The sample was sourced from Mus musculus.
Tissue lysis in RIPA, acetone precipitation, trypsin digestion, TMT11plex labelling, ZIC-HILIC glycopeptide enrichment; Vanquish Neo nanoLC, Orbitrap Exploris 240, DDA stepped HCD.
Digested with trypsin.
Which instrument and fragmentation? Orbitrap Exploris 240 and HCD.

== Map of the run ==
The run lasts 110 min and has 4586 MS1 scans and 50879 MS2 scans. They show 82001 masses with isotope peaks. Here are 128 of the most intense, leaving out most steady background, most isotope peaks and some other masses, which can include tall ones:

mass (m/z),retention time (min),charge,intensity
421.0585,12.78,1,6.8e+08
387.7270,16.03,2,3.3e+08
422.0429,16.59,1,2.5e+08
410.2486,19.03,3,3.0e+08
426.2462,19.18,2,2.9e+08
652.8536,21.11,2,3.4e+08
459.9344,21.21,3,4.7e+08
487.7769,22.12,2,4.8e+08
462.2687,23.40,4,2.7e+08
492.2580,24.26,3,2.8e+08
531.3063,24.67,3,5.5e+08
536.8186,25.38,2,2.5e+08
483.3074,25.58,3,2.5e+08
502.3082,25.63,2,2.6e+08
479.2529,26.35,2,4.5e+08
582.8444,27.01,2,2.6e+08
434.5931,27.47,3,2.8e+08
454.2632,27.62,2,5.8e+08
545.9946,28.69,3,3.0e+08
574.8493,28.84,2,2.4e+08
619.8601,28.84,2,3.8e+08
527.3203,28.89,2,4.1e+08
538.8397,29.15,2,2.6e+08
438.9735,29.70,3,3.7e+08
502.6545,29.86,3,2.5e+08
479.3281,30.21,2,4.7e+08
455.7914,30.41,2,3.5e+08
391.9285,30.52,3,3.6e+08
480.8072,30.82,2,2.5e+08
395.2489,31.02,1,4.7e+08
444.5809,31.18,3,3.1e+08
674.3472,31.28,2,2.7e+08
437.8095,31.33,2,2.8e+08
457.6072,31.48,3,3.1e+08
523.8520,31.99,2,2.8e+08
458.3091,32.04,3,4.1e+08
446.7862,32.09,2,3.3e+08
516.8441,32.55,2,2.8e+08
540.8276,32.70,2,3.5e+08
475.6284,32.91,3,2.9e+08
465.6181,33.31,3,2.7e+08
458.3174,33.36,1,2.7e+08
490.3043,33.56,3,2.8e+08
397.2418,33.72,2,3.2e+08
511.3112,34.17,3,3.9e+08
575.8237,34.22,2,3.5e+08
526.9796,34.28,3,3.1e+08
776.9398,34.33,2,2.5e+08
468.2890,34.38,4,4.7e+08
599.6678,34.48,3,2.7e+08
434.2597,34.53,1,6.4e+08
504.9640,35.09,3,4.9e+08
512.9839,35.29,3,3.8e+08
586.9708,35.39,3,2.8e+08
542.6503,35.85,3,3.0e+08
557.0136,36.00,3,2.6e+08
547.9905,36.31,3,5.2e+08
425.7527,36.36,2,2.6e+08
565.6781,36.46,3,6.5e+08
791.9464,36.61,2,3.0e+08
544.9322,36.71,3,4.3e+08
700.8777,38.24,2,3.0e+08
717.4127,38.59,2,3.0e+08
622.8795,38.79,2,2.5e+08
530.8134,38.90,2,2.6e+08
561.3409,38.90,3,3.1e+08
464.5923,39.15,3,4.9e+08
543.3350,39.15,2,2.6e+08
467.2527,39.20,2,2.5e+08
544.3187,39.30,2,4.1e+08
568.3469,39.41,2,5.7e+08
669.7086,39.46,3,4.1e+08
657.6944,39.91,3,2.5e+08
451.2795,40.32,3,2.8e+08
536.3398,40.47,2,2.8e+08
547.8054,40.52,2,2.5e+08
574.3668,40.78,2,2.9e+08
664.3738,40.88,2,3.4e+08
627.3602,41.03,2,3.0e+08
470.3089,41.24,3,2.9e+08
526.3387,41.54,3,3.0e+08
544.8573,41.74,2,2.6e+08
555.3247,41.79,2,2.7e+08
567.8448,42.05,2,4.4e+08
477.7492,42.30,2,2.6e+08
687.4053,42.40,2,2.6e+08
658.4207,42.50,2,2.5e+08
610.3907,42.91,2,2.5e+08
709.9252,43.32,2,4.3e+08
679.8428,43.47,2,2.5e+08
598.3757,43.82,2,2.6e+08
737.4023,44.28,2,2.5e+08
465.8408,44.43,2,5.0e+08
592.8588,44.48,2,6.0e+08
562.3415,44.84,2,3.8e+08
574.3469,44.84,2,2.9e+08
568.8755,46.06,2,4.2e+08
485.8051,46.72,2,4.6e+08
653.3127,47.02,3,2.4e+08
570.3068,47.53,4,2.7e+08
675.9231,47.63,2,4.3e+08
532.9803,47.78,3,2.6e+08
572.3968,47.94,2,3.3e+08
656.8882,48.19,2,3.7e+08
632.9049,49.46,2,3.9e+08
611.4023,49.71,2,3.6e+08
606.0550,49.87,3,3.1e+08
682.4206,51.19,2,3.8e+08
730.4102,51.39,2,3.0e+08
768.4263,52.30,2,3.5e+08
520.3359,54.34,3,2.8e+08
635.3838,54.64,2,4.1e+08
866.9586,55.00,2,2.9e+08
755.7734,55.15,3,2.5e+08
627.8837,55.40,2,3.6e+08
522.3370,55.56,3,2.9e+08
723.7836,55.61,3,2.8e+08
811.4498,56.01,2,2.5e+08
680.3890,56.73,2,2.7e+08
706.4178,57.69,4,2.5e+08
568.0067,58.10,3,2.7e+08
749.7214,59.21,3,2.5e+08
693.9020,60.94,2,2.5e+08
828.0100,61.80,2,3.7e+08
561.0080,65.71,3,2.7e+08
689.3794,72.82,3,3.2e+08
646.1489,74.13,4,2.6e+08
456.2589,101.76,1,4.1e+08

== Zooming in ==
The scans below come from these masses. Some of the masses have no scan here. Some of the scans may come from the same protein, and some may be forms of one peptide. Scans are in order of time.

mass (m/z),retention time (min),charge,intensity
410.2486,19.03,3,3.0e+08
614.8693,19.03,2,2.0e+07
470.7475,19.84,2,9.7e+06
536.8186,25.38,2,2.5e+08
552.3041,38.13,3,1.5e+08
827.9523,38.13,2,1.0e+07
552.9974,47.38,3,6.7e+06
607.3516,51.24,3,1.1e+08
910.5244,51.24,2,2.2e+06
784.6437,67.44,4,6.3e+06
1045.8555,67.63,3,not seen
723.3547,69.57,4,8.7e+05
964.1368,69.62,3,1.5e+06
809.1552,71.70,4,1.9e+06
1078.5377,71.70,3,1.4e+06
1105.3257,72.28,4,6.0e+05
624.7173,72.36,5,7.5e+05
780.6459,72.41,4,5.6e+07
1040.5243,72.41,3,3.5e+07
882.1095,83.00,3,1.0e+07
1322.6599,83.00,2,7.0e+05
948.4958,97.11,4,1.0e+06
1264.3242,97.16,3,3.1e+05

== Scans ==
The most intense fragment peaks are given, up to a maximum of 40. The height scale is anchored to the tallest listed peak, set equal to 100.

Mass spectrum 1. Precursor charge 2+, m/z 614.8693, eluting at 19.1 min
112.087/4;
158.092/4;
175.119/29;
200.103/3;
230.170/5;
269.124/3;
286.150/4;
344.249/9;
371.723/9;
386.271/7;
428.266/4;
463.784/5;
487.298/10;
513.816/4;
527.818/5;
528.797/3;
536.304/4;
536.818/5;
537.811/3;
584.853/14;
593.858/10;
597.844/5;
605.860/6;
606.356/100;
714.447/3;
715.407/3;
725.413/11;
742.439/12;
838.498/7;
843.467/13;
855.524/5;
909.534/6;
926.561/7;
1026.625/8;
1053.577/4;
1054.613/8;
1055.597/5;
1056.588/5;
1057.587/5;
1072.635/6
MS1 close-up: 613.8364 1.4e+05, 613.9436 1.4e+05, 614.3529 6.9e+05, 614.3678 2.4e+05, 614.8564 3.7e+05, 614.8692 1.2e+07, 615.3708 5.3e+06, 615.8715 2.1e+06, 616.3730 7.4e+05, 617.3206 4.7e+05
Best hit: [TMT6plex]-RQVEIAQR (almost certain, 99%)
From: Argininosuccinate synthase (Ass1, P16460)
Annotation: 175.119 y(1), 487.298 y(4), 715.407 y(6), 843.467 y(7), 386.271 b(1), 742.439 b(4), 371.723 b(4)^2, 855.524 b(5), 428.266 b(5)^2, 926.561 b(6), 463.784 b(6)^2, 1054.613 b(7), 527.818 b(7)^2, 158.092 y(1)-NH3, 286.150 y(2)-NH3, 725.413 b(4)-NH3, 838.498 b(5)-NH3, 909.534 b(6)-NH3, 714.447 a(4), 1026.625 a(7), 605.860 p-H2O^2, 606.356 p-NH3^2, 200.103 internal AQ, 112.087 R-NH3 immonium, 230.170 cleaved tag

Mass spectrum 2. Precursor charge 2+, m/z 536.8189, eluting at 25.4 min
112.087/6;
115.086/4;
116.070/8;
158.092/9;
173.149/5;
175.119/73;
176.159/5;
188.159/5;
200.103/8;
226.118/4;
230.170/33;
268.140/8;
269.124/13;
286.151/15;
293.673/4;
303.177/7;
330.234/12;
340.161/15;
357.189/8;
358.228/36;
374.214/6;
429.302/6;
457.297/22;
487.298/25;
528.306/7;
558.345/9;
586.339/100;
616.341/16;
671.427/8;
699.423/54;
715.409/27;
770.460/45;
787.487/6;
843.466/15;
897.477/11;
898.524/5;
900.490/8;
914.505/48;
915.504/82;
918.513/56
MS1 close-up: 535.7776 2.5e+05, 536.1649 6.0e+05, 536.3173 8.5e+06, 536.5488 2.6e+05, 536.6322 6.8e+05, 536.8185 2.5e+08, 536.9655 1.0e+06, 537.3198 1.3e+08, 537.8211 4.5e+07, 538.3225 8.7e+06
Against scan 1, the neutral mass is about 156.10 Da lighter. Recurring here: scan 1's y(1), y(4) and y(6). Shifted by that mass: scan 1's b(4) to 586.339 (b(3) here), b(5) to 699.423 (b(4) here), b(6) to 770.460 (b(5) here), b(7) to 898.524 (b(6) here).
Best hit: [TMT6plex]-QVEIAQR (almost certain, 99%)
From: Argininosuccinate synthase (Ass1, P16460)
Annotation: 175.119 y(1), 303.177 y(2), 374.214 y(3), 487.298 y(4), 616.341 y(5), 715.409 y(6), 358.228 b(1), 457.297 b(2), 586.339 b(3), 699.423 b(4), 770.460 b(5), 898.524 b(6), 158.092 y(1)-NH3, 286.151 y(2)-NH3, 357.189 y(3)-NH3, 330.234 a(1), 429.302 a(2), 558.345 a(3), 671.427 a(4), 528.306 p-NH3^2, 200.103 internal AQ, 112.087 R-NH3 immonium, 230.170 cleaved tag

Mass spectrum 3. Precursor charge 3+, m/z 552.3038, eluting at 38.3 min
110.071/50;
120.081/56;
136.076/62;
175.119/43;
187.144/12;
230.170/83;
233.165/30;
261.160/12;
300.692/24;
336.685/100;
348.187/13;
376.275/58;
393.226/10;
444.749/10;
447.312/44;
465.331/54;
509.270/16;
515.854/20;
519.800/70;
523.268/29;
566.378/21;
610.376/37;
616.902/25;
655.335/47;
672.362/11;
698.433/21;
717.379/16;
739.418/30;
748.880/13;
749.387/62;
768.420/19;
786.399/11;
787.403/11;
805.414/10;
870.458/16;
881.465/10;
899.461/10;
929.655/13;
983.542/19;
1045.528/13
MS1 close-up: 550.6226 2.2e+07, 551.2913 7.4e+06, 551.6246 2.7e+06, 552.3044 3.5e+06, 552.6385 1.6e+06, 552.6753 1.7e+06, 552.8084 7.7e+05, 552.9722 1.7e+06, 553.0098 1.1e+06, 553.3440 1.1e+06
Best hit: [TMT6plex]-GRNDLMEYAK[TMT6plex] (almost certain, 99%)
From: Argininosuccinate synthase (Ass1, P16460)
Annotation: 376.275 y(1), 447.312 y(2), 610.376 y(3), 739.418 y(4), 870.458 y(5), 983.542 y(6), 672.362 b(4), 336.685 b(4)^2, 393.226 b(5)^2, 1045.528 b(7), 523.268 b(7)^2, 655.335 b(4)-NH3, 768.420 b(5)-NH3, 899.461 b(6)-NH3, 136.076 Y immonium, 230.170 cleaved tag

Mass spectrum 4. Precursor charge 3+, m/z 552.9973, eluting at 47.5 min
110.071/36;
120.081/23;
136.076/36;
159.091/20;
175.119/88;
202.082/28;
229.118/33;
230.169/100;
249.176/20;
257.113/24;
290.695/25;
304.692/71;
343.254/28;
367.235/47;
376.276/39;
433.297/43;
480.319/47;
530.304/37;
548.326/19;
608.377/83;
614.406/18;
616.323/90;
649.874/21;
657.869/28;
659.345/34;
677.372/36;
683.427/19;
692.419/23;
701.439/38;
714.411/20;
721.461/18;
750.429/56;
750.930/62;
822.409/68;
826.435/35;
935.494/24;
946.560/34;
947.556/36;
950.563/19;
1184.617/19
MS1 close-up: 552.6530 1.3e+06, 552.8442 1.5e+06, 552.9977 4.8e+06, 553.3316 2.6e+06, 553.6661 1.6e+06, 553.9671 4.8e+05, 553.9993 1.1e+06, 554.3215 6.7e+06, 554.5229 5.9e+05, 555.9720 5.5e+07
Best hit: [TMT6plex]-LLGTSLARPC[Carbamidomethyl]IAR (almost certain, 99%)
From: Argininosuccinate synthase (Ass1, P16460)
Annotation: 175.119 y(1), 616.323 y(5), 657.869 y(12)^2, 343.254 b(1), 614.406 b(4), 701.439 b(5), 649.874 b(10)^2, 826.435 y(7)-NH3, 1184.617 y(11)-NH3, 683.427 b(5)-H2O, 230.169 cleaved tag

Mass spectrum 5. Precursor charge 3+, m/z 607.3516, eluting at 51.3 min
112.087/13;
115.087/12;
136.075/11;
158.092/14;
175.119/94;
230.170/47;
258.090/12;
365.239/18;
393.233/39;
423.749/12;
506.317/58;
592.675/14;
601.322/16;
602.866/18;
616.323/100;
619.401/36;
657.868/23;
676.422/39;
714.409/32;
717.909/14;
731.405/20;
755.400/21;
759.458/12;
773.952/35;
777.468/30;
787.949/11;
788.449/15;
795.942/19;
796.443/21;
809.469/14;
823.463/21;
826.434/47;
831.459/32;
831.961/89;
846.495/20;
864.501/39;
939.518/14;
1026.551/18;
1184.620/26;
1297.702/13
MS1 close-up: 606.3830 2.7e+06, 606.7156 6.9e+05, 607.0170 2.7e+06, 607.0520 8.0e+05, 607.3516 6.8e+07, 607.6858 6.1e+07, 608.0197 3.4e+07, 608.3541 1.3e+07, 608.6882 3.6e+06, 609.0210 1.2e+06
Relative to scan 4, this peptide measures about 163.06 Da heavier. Shared peaks include scan 4's y(1), y(5) and y(12)^2. Moved by the same mass, divided by the ion's charge: that scan's b(1) to 506.317 (b(2) here), b(4) to 777.468 (b(5) here), b(5) to 864.501 (b(6) here), b(10)^2 to 731.405 (b(11)^2 here).
Best hit: [TMT6plex]-YLLGTSLARPC[Carbamidomethyl]IAR (almost certain, 99%)
From: Argininosuccinate synthase (Ass1, P16460)
Annotation: 175.119 y(1), 616.323 y(5), 601.322 y(11)^2, 657.868 y(12)^2, 714.409 y(13)^2, 393.233 b(1), 506.317 b(2), 619.401 b(3), 676.422 b(4), 777.468 b(5), 864.501 b(6), 602.866 b(9)^2, 731.405 b(11)^2, 787.949 b(12)^2, 823.463 b(13)^2, 158.092 y(1)-NH3, 755.400 y(6)-NH3, 826.434 y(7)-NH3, 939.518 y(8)-NH3, 1026.551 y(9)-NH3, 1184.620 y(11)-NH3, 1297.702 y(12)-NH3, 759.458 b(5)-H2O, 846.495 b(6)-H2O, 365.239 a(1), 258.090 internal PC[Carbamidomethyl], 112.087 R-NH3 immonium, 136.075 Y immonium, 230.170 cleaved tag, 788.449 b(12)^2 isotope

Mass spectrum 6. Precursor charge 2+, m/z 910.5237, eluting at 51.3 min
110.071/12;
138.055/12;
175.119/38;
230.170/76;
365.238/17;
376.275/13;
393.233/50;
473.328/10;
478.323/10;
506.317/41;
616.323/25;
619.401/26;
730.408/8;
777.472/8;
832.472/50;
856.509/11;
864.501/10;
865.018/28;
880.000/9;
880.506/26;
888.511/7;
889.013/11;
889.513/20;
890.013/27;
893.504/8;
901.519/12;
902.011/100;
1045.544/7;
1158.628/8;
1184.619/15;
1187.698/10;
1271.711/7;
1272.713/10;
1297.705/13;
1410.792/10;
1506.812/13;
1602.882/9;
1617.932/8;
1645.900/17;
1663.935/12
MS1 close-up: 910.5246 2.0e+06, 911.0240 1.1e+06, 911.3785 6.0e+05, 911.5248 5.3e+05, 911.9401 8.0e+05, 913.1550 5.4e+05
Same neutral mass as scan 5, at another charge and at about the same time. Shared peaks include scan 5's b(1), b(2), b(3), b(5), b(6), y(1) and y(5).
Best hit: [TMT6plex]-YLLGTSLARPC[Carbamidomethyl]IAR (almost certain, 99%)
From: Argininosuccinate synthase (Ass1, P16460)
Annotation: 175.119 y(1), 616.323 y(5), 393.233 b(1), 506.317 b(2), 619.401 b(3), 777.472 b(5), 864.501 b(6), 1184.619 y(11)-NH3, 1297.705 y(12)-NH3, 1410.792 y(13)-NH3, 1187.698 b(9)-NH3, 365.238 a(1), 478.323 a(2), 901.519 p-H2O^2, 902.011 p-NH3^2, 230.170 cleaved tag

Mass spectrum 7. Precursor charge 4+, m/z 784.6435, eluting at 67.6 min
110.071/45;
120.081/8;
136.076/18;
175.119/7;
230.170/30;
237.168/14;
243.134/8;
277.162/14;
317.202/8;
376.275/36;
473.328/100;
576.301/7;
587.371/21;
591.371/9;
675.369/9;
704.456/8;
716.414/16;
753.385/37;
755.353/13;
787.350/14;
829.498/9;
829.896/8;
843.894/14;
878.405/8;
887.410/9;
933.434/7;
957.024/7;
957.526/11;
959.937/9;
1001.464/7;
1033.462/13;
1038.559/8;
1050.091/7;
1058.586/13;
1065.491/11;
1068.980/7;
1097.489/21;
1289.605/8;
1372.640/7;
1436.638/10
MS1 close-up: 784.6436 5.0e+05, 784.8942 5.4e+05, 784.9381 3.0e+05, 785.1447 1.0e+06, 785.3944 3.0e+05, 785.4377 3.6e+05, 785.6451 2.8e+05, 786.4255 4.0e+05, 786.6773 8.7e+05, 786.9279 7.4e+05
Best hit: [TMT6plex]-SPWSMDENLM[Oxidation]HISYEAGILENPK[TMT6plex] (almost certain, 98%)
From: Argininosuccinate synthase (Ass1, P16460)
Annotation: 376.275 y(1), 473.328 y(2), 237.168 y(2)^2, 587.371 y(3), 716.414 y(4), 829.498 y(5), 317.202 b(1), 933.434 b(6), 1289.605 b(9), 1436.638 b(10), 787.350 b(11)^2, 843.894 b(12)^2, 887.410 b(13)^2, 1033.462 b(15)^2, 1068.980 b(16)^2, 1097.489 b(17)^2, 1372.640 b(10)-CH4SO, 878.405 b(13)-H2O^2, 959.937 b(14)-H2O^2, 243.134 internal LE, 110.071 H immonium, 136.076 Y immonium, 230.170 cleaved tag

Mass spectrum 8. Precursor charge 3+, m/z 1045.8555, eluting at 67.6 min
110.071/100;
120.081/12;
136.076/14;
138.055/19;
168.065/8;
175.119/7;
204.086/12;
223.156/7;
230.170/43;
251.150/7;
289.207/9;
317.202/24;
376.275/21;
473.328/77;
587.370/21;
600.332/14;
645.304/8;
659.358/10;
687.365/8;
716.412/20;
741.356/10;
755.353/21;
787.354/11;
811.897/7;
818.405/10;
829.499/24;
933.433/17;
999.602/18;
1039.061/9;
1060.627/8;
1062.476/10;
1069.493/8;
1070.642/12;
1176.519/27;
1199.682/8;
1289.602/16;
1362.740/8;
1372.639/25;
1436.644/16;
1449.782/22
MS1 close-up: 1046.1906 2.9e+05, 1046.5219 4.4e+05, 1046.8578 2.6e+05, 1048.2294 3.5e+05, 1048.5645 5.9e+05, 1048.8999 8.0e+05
The same neutral mass as scan 7, in a different charge state and at about the same time. Recurring here: scan 7's b(9), b(10), b(11)^2, y(1), y(2), y(3), y(4) and y(5).
Best hit: [TMT6plex]-SPWSMDENLM[Oxidation]HISYEAGILENPK[TMT6plex] (almost certain, 99%)
From: Argininosuccinate synthase (Ass1, P16460)
Annotation: 376.275 y(1), 473.328 y(2), 587.370 y(3), 716.412 y(4), 829.499 y(5), 999.602 y(7), 1070.642 y(8), 1199.682 y(9), 1362.740 y(10), 1449.782 y(11), 317.202 b(1), 600.332 b(3), 687.365 b(4), 818.405 b(5), 933.433 b(6), 1062.476 b(7), 1176.519 b(8), 1289.602 b(9), 1436.644 b(10), 787.354 b(11)^2, 1372.639 b(10)-CH4SO, 289.207 a(1), 223.156 internal HI-CO, 251.150 internal HI, 110.071 H immonium, 136.076 Y immonium, 230.170 cleaved tag

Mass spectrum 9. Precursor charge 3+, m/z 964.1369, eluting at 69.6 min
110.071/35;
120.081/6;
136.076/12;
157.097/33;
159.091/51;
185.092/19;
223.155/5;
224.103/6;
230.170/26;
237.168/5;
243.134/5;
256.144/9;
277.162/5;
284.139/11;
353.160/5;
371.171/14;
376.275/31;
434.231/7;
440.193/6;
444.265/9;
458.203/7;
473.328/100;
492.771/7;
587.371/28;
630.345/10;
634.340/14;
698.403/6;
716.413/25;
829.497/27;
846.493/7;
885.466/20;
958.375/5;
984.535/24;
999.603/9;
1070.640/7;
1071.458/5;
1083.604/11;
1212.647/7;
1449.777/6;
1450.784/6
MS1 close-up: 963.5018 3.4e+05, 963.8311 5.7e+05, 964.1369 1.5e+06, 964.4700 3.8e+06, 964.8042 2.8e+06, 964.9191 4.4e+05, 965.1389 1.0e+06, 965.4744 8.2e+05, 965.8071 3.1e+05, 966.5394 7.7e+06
Relative to scan 8, the neutral mass is about 245.16 Da lighter. The peaks in common include scan 8's y(1), y(2), y(3), y(4), y(5), y(7), y(8) and y(11).
Best hit: SPWSMDENLMHISYEAGILENPK[TMT6plex] (almost certain, 99%)
From: Argininosuccinate synthase (Ass1, P16460)
Annotation: 376.275 y(1), 473.328 y(2), 237.168 y(2)^2, 587.371 y(3), 716.413 y(4), 829.497 y(5), 999.603 y(7), 1070.640 y(8), 1449.777 y(11), 185.092 b(2), 371.171 b(3), 458.203 b(4), 698.403 y(4)-H2O, 353.160 b(3)-H2O, 440.193 b(4)-H2O, 157.097 a(2), 243.134 internal LE, 256.144 internal PW-CO, 284.139 internal PW, 110.071 H immonium, 136.076 Y immonium, 159.091 W immonium, 230.170 cleaved tag, 1450.784 y(11) isotope

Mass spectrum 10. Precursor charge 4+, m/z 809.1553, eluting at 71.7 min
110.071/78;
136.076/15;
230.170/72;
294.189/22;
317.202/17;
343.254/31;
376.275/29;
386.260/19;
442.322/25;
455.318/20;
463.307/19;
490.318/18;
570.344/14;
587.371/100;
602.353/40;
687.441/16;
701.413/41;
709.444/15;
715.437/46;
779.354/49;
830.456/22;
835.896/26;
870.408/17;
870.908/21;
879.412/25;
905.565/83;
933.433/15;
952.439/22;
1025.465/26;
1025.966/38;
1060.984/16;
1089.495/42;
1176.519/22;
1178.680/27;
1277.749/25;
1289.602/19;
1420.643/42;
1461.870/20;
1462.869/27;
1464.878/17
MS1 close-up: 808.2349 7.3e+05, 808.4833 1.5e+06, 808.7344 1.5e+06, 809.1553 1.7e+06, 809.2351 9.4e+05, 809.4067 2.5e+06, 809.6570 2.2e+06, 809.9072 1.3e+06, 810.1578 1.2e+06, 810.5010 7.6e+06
Compared with scan 7, the neutral mass is about 98.05 Da heavier. Shared peaks include scan 7's b(1), b(6) and b(9).
Best hit: [TMT6plex]-SPWSMDENLMHISYEAGILENPK[TMT6plex]N (almost certain, 99%)
From: Argininosuccinate synthase (Ass1, P16460)
Annotation: 490.318 y(2), 587.371 y(3), 294.189 y(3)^2, 701.413 y(4), 830.456 y(5), 317.202 b(1), 933.433 b(6), 1176.519 b(8), 1289.602 b(9), 1420.643 b(10), 779.354 b(11)^2, 835.896 b(12)^2, 879.412 b(13)^2, 1025.465 b(15)^2, 1060.984 b(16)^2, 1089.495 b(17)^2, 570.344 y(3)-NH3, 870.408 b(13)-H2O^2, 952.439 b(14)-NH3^2, 386.260 a(2), 455.318 internal PK[TMT6plex], 110.071 H immonium, 136.076 Y immonium, 230.170 cleaved tag, 870.908 b(13)-H2O^2 isotope, 1025.966 b(15)^2 isotope

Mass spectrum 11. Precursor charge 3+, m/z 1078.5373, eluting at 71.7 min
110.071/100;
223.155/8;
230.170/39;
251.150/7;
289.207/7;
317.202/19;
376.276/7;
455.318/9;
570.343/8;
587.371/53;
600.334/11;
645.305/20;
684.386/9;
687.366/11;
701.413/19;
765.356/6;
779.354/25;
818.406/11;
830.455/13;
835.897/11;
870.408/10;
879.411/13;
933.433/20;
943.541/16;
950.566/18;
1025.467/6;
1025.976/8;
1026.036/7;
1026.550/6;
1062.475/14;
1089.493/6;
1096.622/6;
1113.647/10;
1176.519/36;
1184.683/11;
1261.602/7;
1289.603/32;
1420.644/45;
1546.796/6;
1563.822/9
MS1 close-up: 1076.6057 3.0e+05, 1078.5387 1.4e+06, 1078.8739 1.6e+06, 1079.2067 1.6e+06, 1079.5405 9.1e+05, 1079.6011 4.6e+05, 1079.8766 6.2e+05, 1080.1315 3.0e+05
Same neutral mass as scan 10, at another charge and at about the same time. Recurring here: scan 10's b(11)^2, b(12)^2, b(13)^2, b(15)^2, b(17)^2, y(3), y(4) and y(5).
Best hit: [TMT6plex]-SPWSMDENLMHISYEAGILENPK[TMT6plex]N (almost certain, 99%)
From: Argininosuccinate synthase (Ass1, P16460)
Annotation: 587.371 y(3), 701.413 y(4), 830.455 y(5), 943.541 y(6), 1113.647 y(8), 1184.683 y(9), 1563.822 y(12), 317.202 b(1), 600.334 b(3), 687.366 b(4), 818.406 b(5), 933.433 b(6), 1062.475 b(7), 1176.519 b(8), 1289.603 b(9), 1420.644 b(10), 779.354 b(11)^2, 835.897 b(12)^2, 879.411 b(13)^2, 1025.467 b(15)^2, 1089.493 b(17)^2, 570.343 y(3)-NH3, 684.386 y(4)-NH3, 1096.622 y(8)-NH3, 1546.796 y(12)-NH3, 870.408 b(13)-H2O^2, 289.207 a(1), 1261.602 a(9), 223.155 internal HI-CO, 251.150 internal HI, 455.318 internal PK[TMT6plex], 110.071 H immonium, 230.170 cleaved tag, 1025.976 b(15)^2 isotope

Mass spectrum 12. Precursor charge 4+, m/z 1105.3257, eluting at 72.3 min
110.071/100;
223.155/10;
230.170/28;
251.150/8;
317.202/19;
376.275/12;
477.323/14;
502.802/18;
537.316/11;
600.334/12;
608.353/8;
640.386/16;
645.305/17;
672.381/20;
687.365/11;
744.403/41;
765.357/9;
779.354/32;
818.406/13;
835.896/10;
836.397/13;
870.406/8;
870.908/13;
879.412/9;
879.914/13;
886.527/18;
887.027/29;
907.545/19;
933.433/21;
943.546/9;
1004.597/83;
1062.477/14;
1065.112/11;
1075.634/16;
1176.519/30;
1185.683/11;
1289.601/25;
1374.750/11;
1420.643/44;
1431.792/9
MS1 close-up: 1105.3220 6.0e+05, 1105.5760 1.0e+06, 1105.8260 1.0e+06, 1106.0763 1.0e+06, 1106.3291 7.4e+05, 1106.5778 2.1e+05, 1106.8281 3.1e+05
Relative to scan 10, the neutral mass is about 1184.68 Da heavier. Recurring here: that scan's b(1), b(6), b(8), b(9), b(10), b(11)^2, b(12)^2 and b(13)^2. Moved by the same mass, divided by the ion's charge: that scan's y(3)^2 to 886.527 (y(12)^2 here).
Best hit: [TMT6plex]-SPWSMDENLMHISYEAGILENPK[TMT6plex]NQAPPGLYTK[TMT6plex] (almost certain, 99%)
From: Argininosuccinate synthase (Ass1, P16460)
Annotation: 376.275 y(1), 477.323 y(2), 640.386 y(3), 907.545 y(6), 1004.597 y(7), 502.802 y(7)^2, 1075.634 y(8), 886.527 y(12)^2, 943.546 y(13)^2, 672.381 y(14)^3, 1374.750 y(21)^2, 317.202 b(1), 600.334 b(3), 687.365 b(4), 818.406 b(5), 933.433 b(6), 1062.477 b(7), 1176.519 b(8), 1289.601 b(9), 1420.643 b(10), 779.354 b(11)^2, 835.896 b(12)^2, 879.412 b(13)^2, 1185.683 y(9)-H2O, 870.406 b(13)-H2O^2, 223.155 internal HI-CO, 251.150 internal HI, 110.071 H immonium, 230.170 cleaved tag, 836.397 b(12)^2 isotope, 870.908 b(13)-H2O^2 isotope, 879.914 b(13)^2 isotope, 887.027 y(12)^2 isotope

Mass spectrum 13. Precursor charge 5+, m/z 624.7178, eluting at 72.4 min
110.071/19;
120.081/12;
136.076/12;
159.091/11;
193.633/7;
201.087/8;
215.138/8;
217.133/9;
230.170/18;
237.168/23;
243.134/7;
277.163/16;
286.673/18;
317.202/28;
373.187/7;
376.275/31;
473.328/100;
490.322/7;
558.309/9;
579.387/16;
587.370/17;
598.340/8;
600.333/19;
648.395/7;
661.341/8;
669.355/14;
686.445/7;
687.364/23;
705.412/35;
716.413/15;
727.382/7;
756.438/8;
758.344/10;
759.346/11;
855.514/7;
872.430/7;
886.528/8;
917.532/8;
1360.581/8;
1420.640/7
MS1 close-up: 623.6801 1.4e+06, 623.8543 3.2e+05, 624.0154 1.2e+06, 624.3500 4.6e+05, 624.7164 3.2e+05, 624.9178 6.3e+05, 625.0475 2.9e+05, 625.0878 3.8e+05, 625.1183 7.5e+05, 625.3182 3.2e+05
Relative to scan 9, the neutral mass is about 229.16 Da heavier. Shared peaks include scan 9's y(1), y(2), y(2)^2, y(3) and y(4). Moved by the same mass: scan 9's b(3) to 600.333, b(4) to 687.364.
Best hit: [TMT6plex]-SPWSMDENLMHISYEAGILENPK[TMT6plex] (highly likely, 90%)
From: Argininosuccinate synthase (Ass1, P16460)
Annotation: 376.275 y(1), 473.328 y(2), 237.168 y(2)^2, 587.370 y(3), 716.413 y(4), 317.202 b(1), 600.333 b(3), 687.364 b(4), 1420.640 b(10), 669.355 b(4)-H2O, 201.087 internal EA, 215.138 internal LE-CO, 243.134 internal LE, 110.071 H immonium, 136.076 Y immonium, 159.091 W immonium, 230.170 cleaved tag

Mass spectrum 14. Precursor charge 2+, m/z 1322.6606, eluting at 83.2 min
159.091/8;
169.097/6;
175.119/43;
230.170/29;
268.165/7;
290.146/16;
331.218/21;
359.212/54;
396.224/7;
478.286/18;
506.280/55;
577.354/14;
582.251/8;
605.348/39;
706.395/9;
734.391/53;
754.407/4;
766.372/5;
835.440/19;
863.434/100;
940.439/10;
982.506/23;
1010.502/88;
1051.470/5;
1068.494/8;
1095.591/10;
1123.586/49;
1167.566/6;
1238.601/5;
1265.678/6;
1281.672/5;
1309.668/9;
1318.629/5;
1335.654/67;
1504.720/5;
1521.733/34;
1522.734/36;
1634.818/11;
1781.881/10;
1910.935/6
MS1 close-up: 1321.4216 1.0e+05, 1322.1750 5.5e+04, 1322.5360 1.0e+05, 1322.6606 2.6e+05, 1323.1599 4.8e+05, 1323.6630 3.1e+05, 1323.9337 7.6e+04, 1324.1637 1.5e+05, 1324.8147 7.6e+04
Best hit: [TMT6plex]-EFVEEFIWPAVQSSALYEDR (almost certain, 99%)
From: Argininosuccinate synthase (Ass1, P16460)
Annotation: 175.119 y(1), 290.146 y(2), 582.251 y(4), 766.372 y(6), 940.439 y(8), 1068.494 y(9), 1167.566 y(10), 1238.601 y(11), 1335.654 y(12), 1521.733 y(13), 1634.818 y(14), 1781.881 y(15), 1910.935 y(16), 359.212 b(1), 506.280 b(2), 605.348 b(3), 734.391 b(4), 863.434 b(5), 1010.502 b(6), 1123.586 b(7), 1309.668 b(8), 1051.470 y(9)-NH3, 1318.629 y(12)-NH3, 331.218 a(1), 478.286 a(2), 577.354 a(3), 706.395 a(4), 835.440 a(5), 982.506 a(6), 1095.591 a(7), 1281.672 a(8), 169.097 internal PA, 268.165 internal PAV, 396.224 internal PAVQ, 159.091 W immonium, 230.170 cleaved tag, 1522.734 y(13) isotope

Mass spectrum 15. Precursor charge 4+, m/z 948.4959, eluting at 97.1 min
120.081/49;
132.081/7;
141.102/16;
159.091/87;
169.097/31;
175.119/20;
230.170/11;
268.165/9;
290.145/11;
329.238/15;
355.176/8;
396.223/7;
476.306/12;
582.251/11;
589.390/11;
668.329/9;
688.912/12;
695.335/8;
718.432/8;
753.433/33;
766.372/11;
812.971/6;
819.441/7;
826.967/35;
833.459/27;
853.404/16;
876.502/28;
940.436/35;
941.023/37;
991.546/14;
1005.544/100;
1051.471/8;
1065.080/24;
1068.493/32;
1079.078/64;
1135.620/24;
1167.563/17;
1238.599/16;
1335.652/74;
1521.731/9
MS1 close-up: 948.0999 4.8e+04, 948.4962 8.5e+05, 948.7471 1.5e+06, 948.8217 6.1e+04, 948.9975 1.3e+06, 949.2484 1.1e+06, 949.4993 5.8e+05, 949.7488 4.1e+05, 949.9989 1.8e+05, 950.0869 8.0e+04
Against scan 14, this peptide measures about 1146.65 Da heavier. Recurring here: scan 14's y(4), y(6), y(8), y(9), y(10), y(11), y(12) and y(13).
Best hit: [TMT6plex]-VFIEDVSK[TMT6plex]EFVEEFIWPAVQSSALYEDR (almost certain, 99%)
From: Argininosuccinate synthase (Ass1, P16460)
Annotation: 175.119 y(1), 290.145 y(2), 582.251 y(4), 695.335 y(5), 766.372 y(6), 853.404 y(7), 940.436 y(8), 1068.493 y(9), 1167.563 y(10), 1238.599 y(11), 1335.652 y(12), 668.329 y(12)^2, 1521.731 y(13), 329.238 b(1), 476.306 b(2), 589.390 b(3), 718.432 b(4), 833.459 b(5), 688.912 b(8)^2, 753.433 b(9)^2, 826.967 b(10)^2, 876.502 b(11)^2, 941.023 b(12)^2, 1005.544 b(13)^2, 1079.078 b(14)^2, 1135.620 b(15)^2, 1051.471 y(9)-NH3, 141.102 internal PA-CO, 169.097 internal PA, 268.165 internal PAV, 355.176 internal WPA, 396.223 internal PAVQ, 120.081 F immonium, 159.091 W immonium, 230.170 cleaved tag

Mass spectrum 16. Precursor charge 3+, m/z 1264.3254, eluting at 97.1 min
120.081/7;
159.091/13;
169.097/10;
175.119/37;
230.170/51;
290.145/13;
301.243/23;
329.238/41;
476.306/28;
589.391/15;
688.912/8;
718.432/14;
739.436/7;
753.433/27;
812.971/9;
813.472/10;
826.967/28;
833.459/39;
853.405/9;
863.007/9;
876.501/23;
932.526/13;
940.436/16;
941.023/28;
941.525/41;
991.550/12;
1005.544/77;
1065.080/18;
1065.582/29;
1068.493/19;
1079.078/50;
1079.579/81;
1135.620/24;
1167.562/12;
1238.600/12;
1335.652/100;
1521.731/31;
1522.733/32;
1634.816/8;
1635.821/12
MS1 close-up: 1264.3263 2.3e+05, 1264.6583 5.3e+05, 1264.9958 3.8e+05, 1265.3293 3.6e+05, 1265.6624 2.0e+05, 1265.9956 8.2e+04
Same neutral mass as scan 15, at another charge and at about the same time. Recurring here: that scan's y(2), y(7), y(8), y(9), y(10), y(11), y(12) and y(13).
Best hit: [TMT6plex]-VFIEDVSK[TMT6plex]EFVEEFIWPAVQSSALYEDR (almost certain, 99%)
From: Argininosuccinate synthase (Ass1, P16460)
Annotation: 175.119 y(1), 290.145 y(2), 853.405 y(7), 940.436 y(8), 1068.493 y(9), 1167.562 y(10), 1238.600 y(11), 1335.652 y(12), 1521.731 y(13), 1634.816 y(14), 329.238 b(1), 476.306 b(2), 589.391 b(3), 718.432 b(4), 833.459 b(5), 932.526 b(6), 688.912 b(8)^2, 753.433 b(9)^2, 826.967 b(10)^2, 876.501 b(11)^2, 941.023 b(12)^2, 1005.544 b(13)^2, 1079.078 b(14)^2, 1135.620 b(15)^2, 301.243 a(1), 169.097 internal PA, 120.081 F immonium, 159.091 W immonium, 230.170 cleaved tag, 941.525 b(12)^2 isotope, 1079.579 b(14)^2 isotope, 1522.733 y(13) isotope, 1635.821 y(14) isotope

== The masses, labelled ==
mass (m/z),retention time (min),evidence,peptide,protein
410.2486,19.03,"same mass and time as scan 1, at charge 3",[TMT6plex]-RQVEIAQR,Ass1
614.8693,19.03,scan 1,[TMT6plex]-RQVEIAQR,Ass1
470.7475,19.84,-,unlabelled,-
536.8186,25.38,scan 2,[TMT6plex]-QVEIAQR,Ass1
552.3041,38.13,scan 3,[TMT6plex]-GRNDLMEYAK[TMT6plex],Ass1
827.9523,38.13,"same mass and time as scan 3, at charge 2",[TMT6plex]-GRNDLMEYAK[TMT6plex],Ass1
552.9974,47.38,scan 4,[TMT6plex]-LLGTSLARPC[Carbamidomethyl]IAR,Ass1
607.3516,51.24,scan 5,[TMT6plex]-YLLGTSLARPC[Carbamidomethyl]IAR,Ass1
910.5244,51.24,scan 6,[TMT6plex]-YLLGTSLARPC[Carbamidomethyl]IAR,Ass1
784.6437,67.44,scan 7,[TMT6plex]-SPWSMDENLM[Oxidation]HISYEAGILENPK[TMT6plex],Ass1
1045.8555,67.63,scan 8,[TMT6plex]-SPWSMDENLM[Oxidation]HISYEAGILENPK[TMT6plex],Ass1
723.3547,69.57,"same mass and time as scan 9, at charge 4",SPWSMDENLMHISYEAGILENPK[TMT6plex],Ass1
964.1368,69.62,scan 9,SPWSMDENLMHISYEAGILENPK[TMT6plex],Ass1
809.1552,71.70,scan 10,[TMT6plex]-SPWSMDENLMHISYEAGILENPK[TMT6plex]N,Ass1
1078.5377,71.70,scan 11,[TMT6plex]-SPWSMDENLMHISYEAGILENPK[TMT6plex]N,Ass1
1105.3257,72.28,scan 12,[TMT6plex]-SPWSMDENLMHISYEAGILENPK[TMT6plex]NQAPPGLYTK[TMT6plex],Ass1
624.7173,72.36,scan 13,[TMT6plex]-SPWSMDENLMHISYEAGILENPK[TMT6plex],Ass1
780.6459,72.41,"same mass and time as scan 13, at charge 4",[TMT6plex]-SPWSMDENLMHISYEAGILENPK[TMT6plex],Ass1
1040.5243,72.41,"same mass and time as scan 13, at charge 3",[TMT6plex]-SPWSMDENLMHISYEAGILENPK[TMT6plex],Ass1
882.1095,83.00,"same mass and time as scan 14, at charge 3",[TMT6plex]-EFVEEFIWPAVQSSALYEDR,Ass1
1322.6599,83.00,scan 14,[TMT6plex]-EFVEEFIWPAVQSSALYEDR,Ass1
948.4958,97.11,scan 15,[TMT6plex]-VFIEDVSK[TMT6plex]EFVEEFIWPAVQSSALYEDR,Ass1
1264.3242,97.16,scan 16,[TMT6plex]-VFIEDVSK[TMT6plex]EFVEEFIWPAVQSSALYEDR,Ass1

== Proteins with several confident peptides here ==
- Scans 1, 2, 3, 4, 5, 6, 7, 8, 9, 10, 11, 12, 13, 14, 15 and 16: 10 peptides of Argininosuccinate synthase (Ass1, P16460). These scans cover residues 59-108, 156-165 and 177-209 of its 412 residues.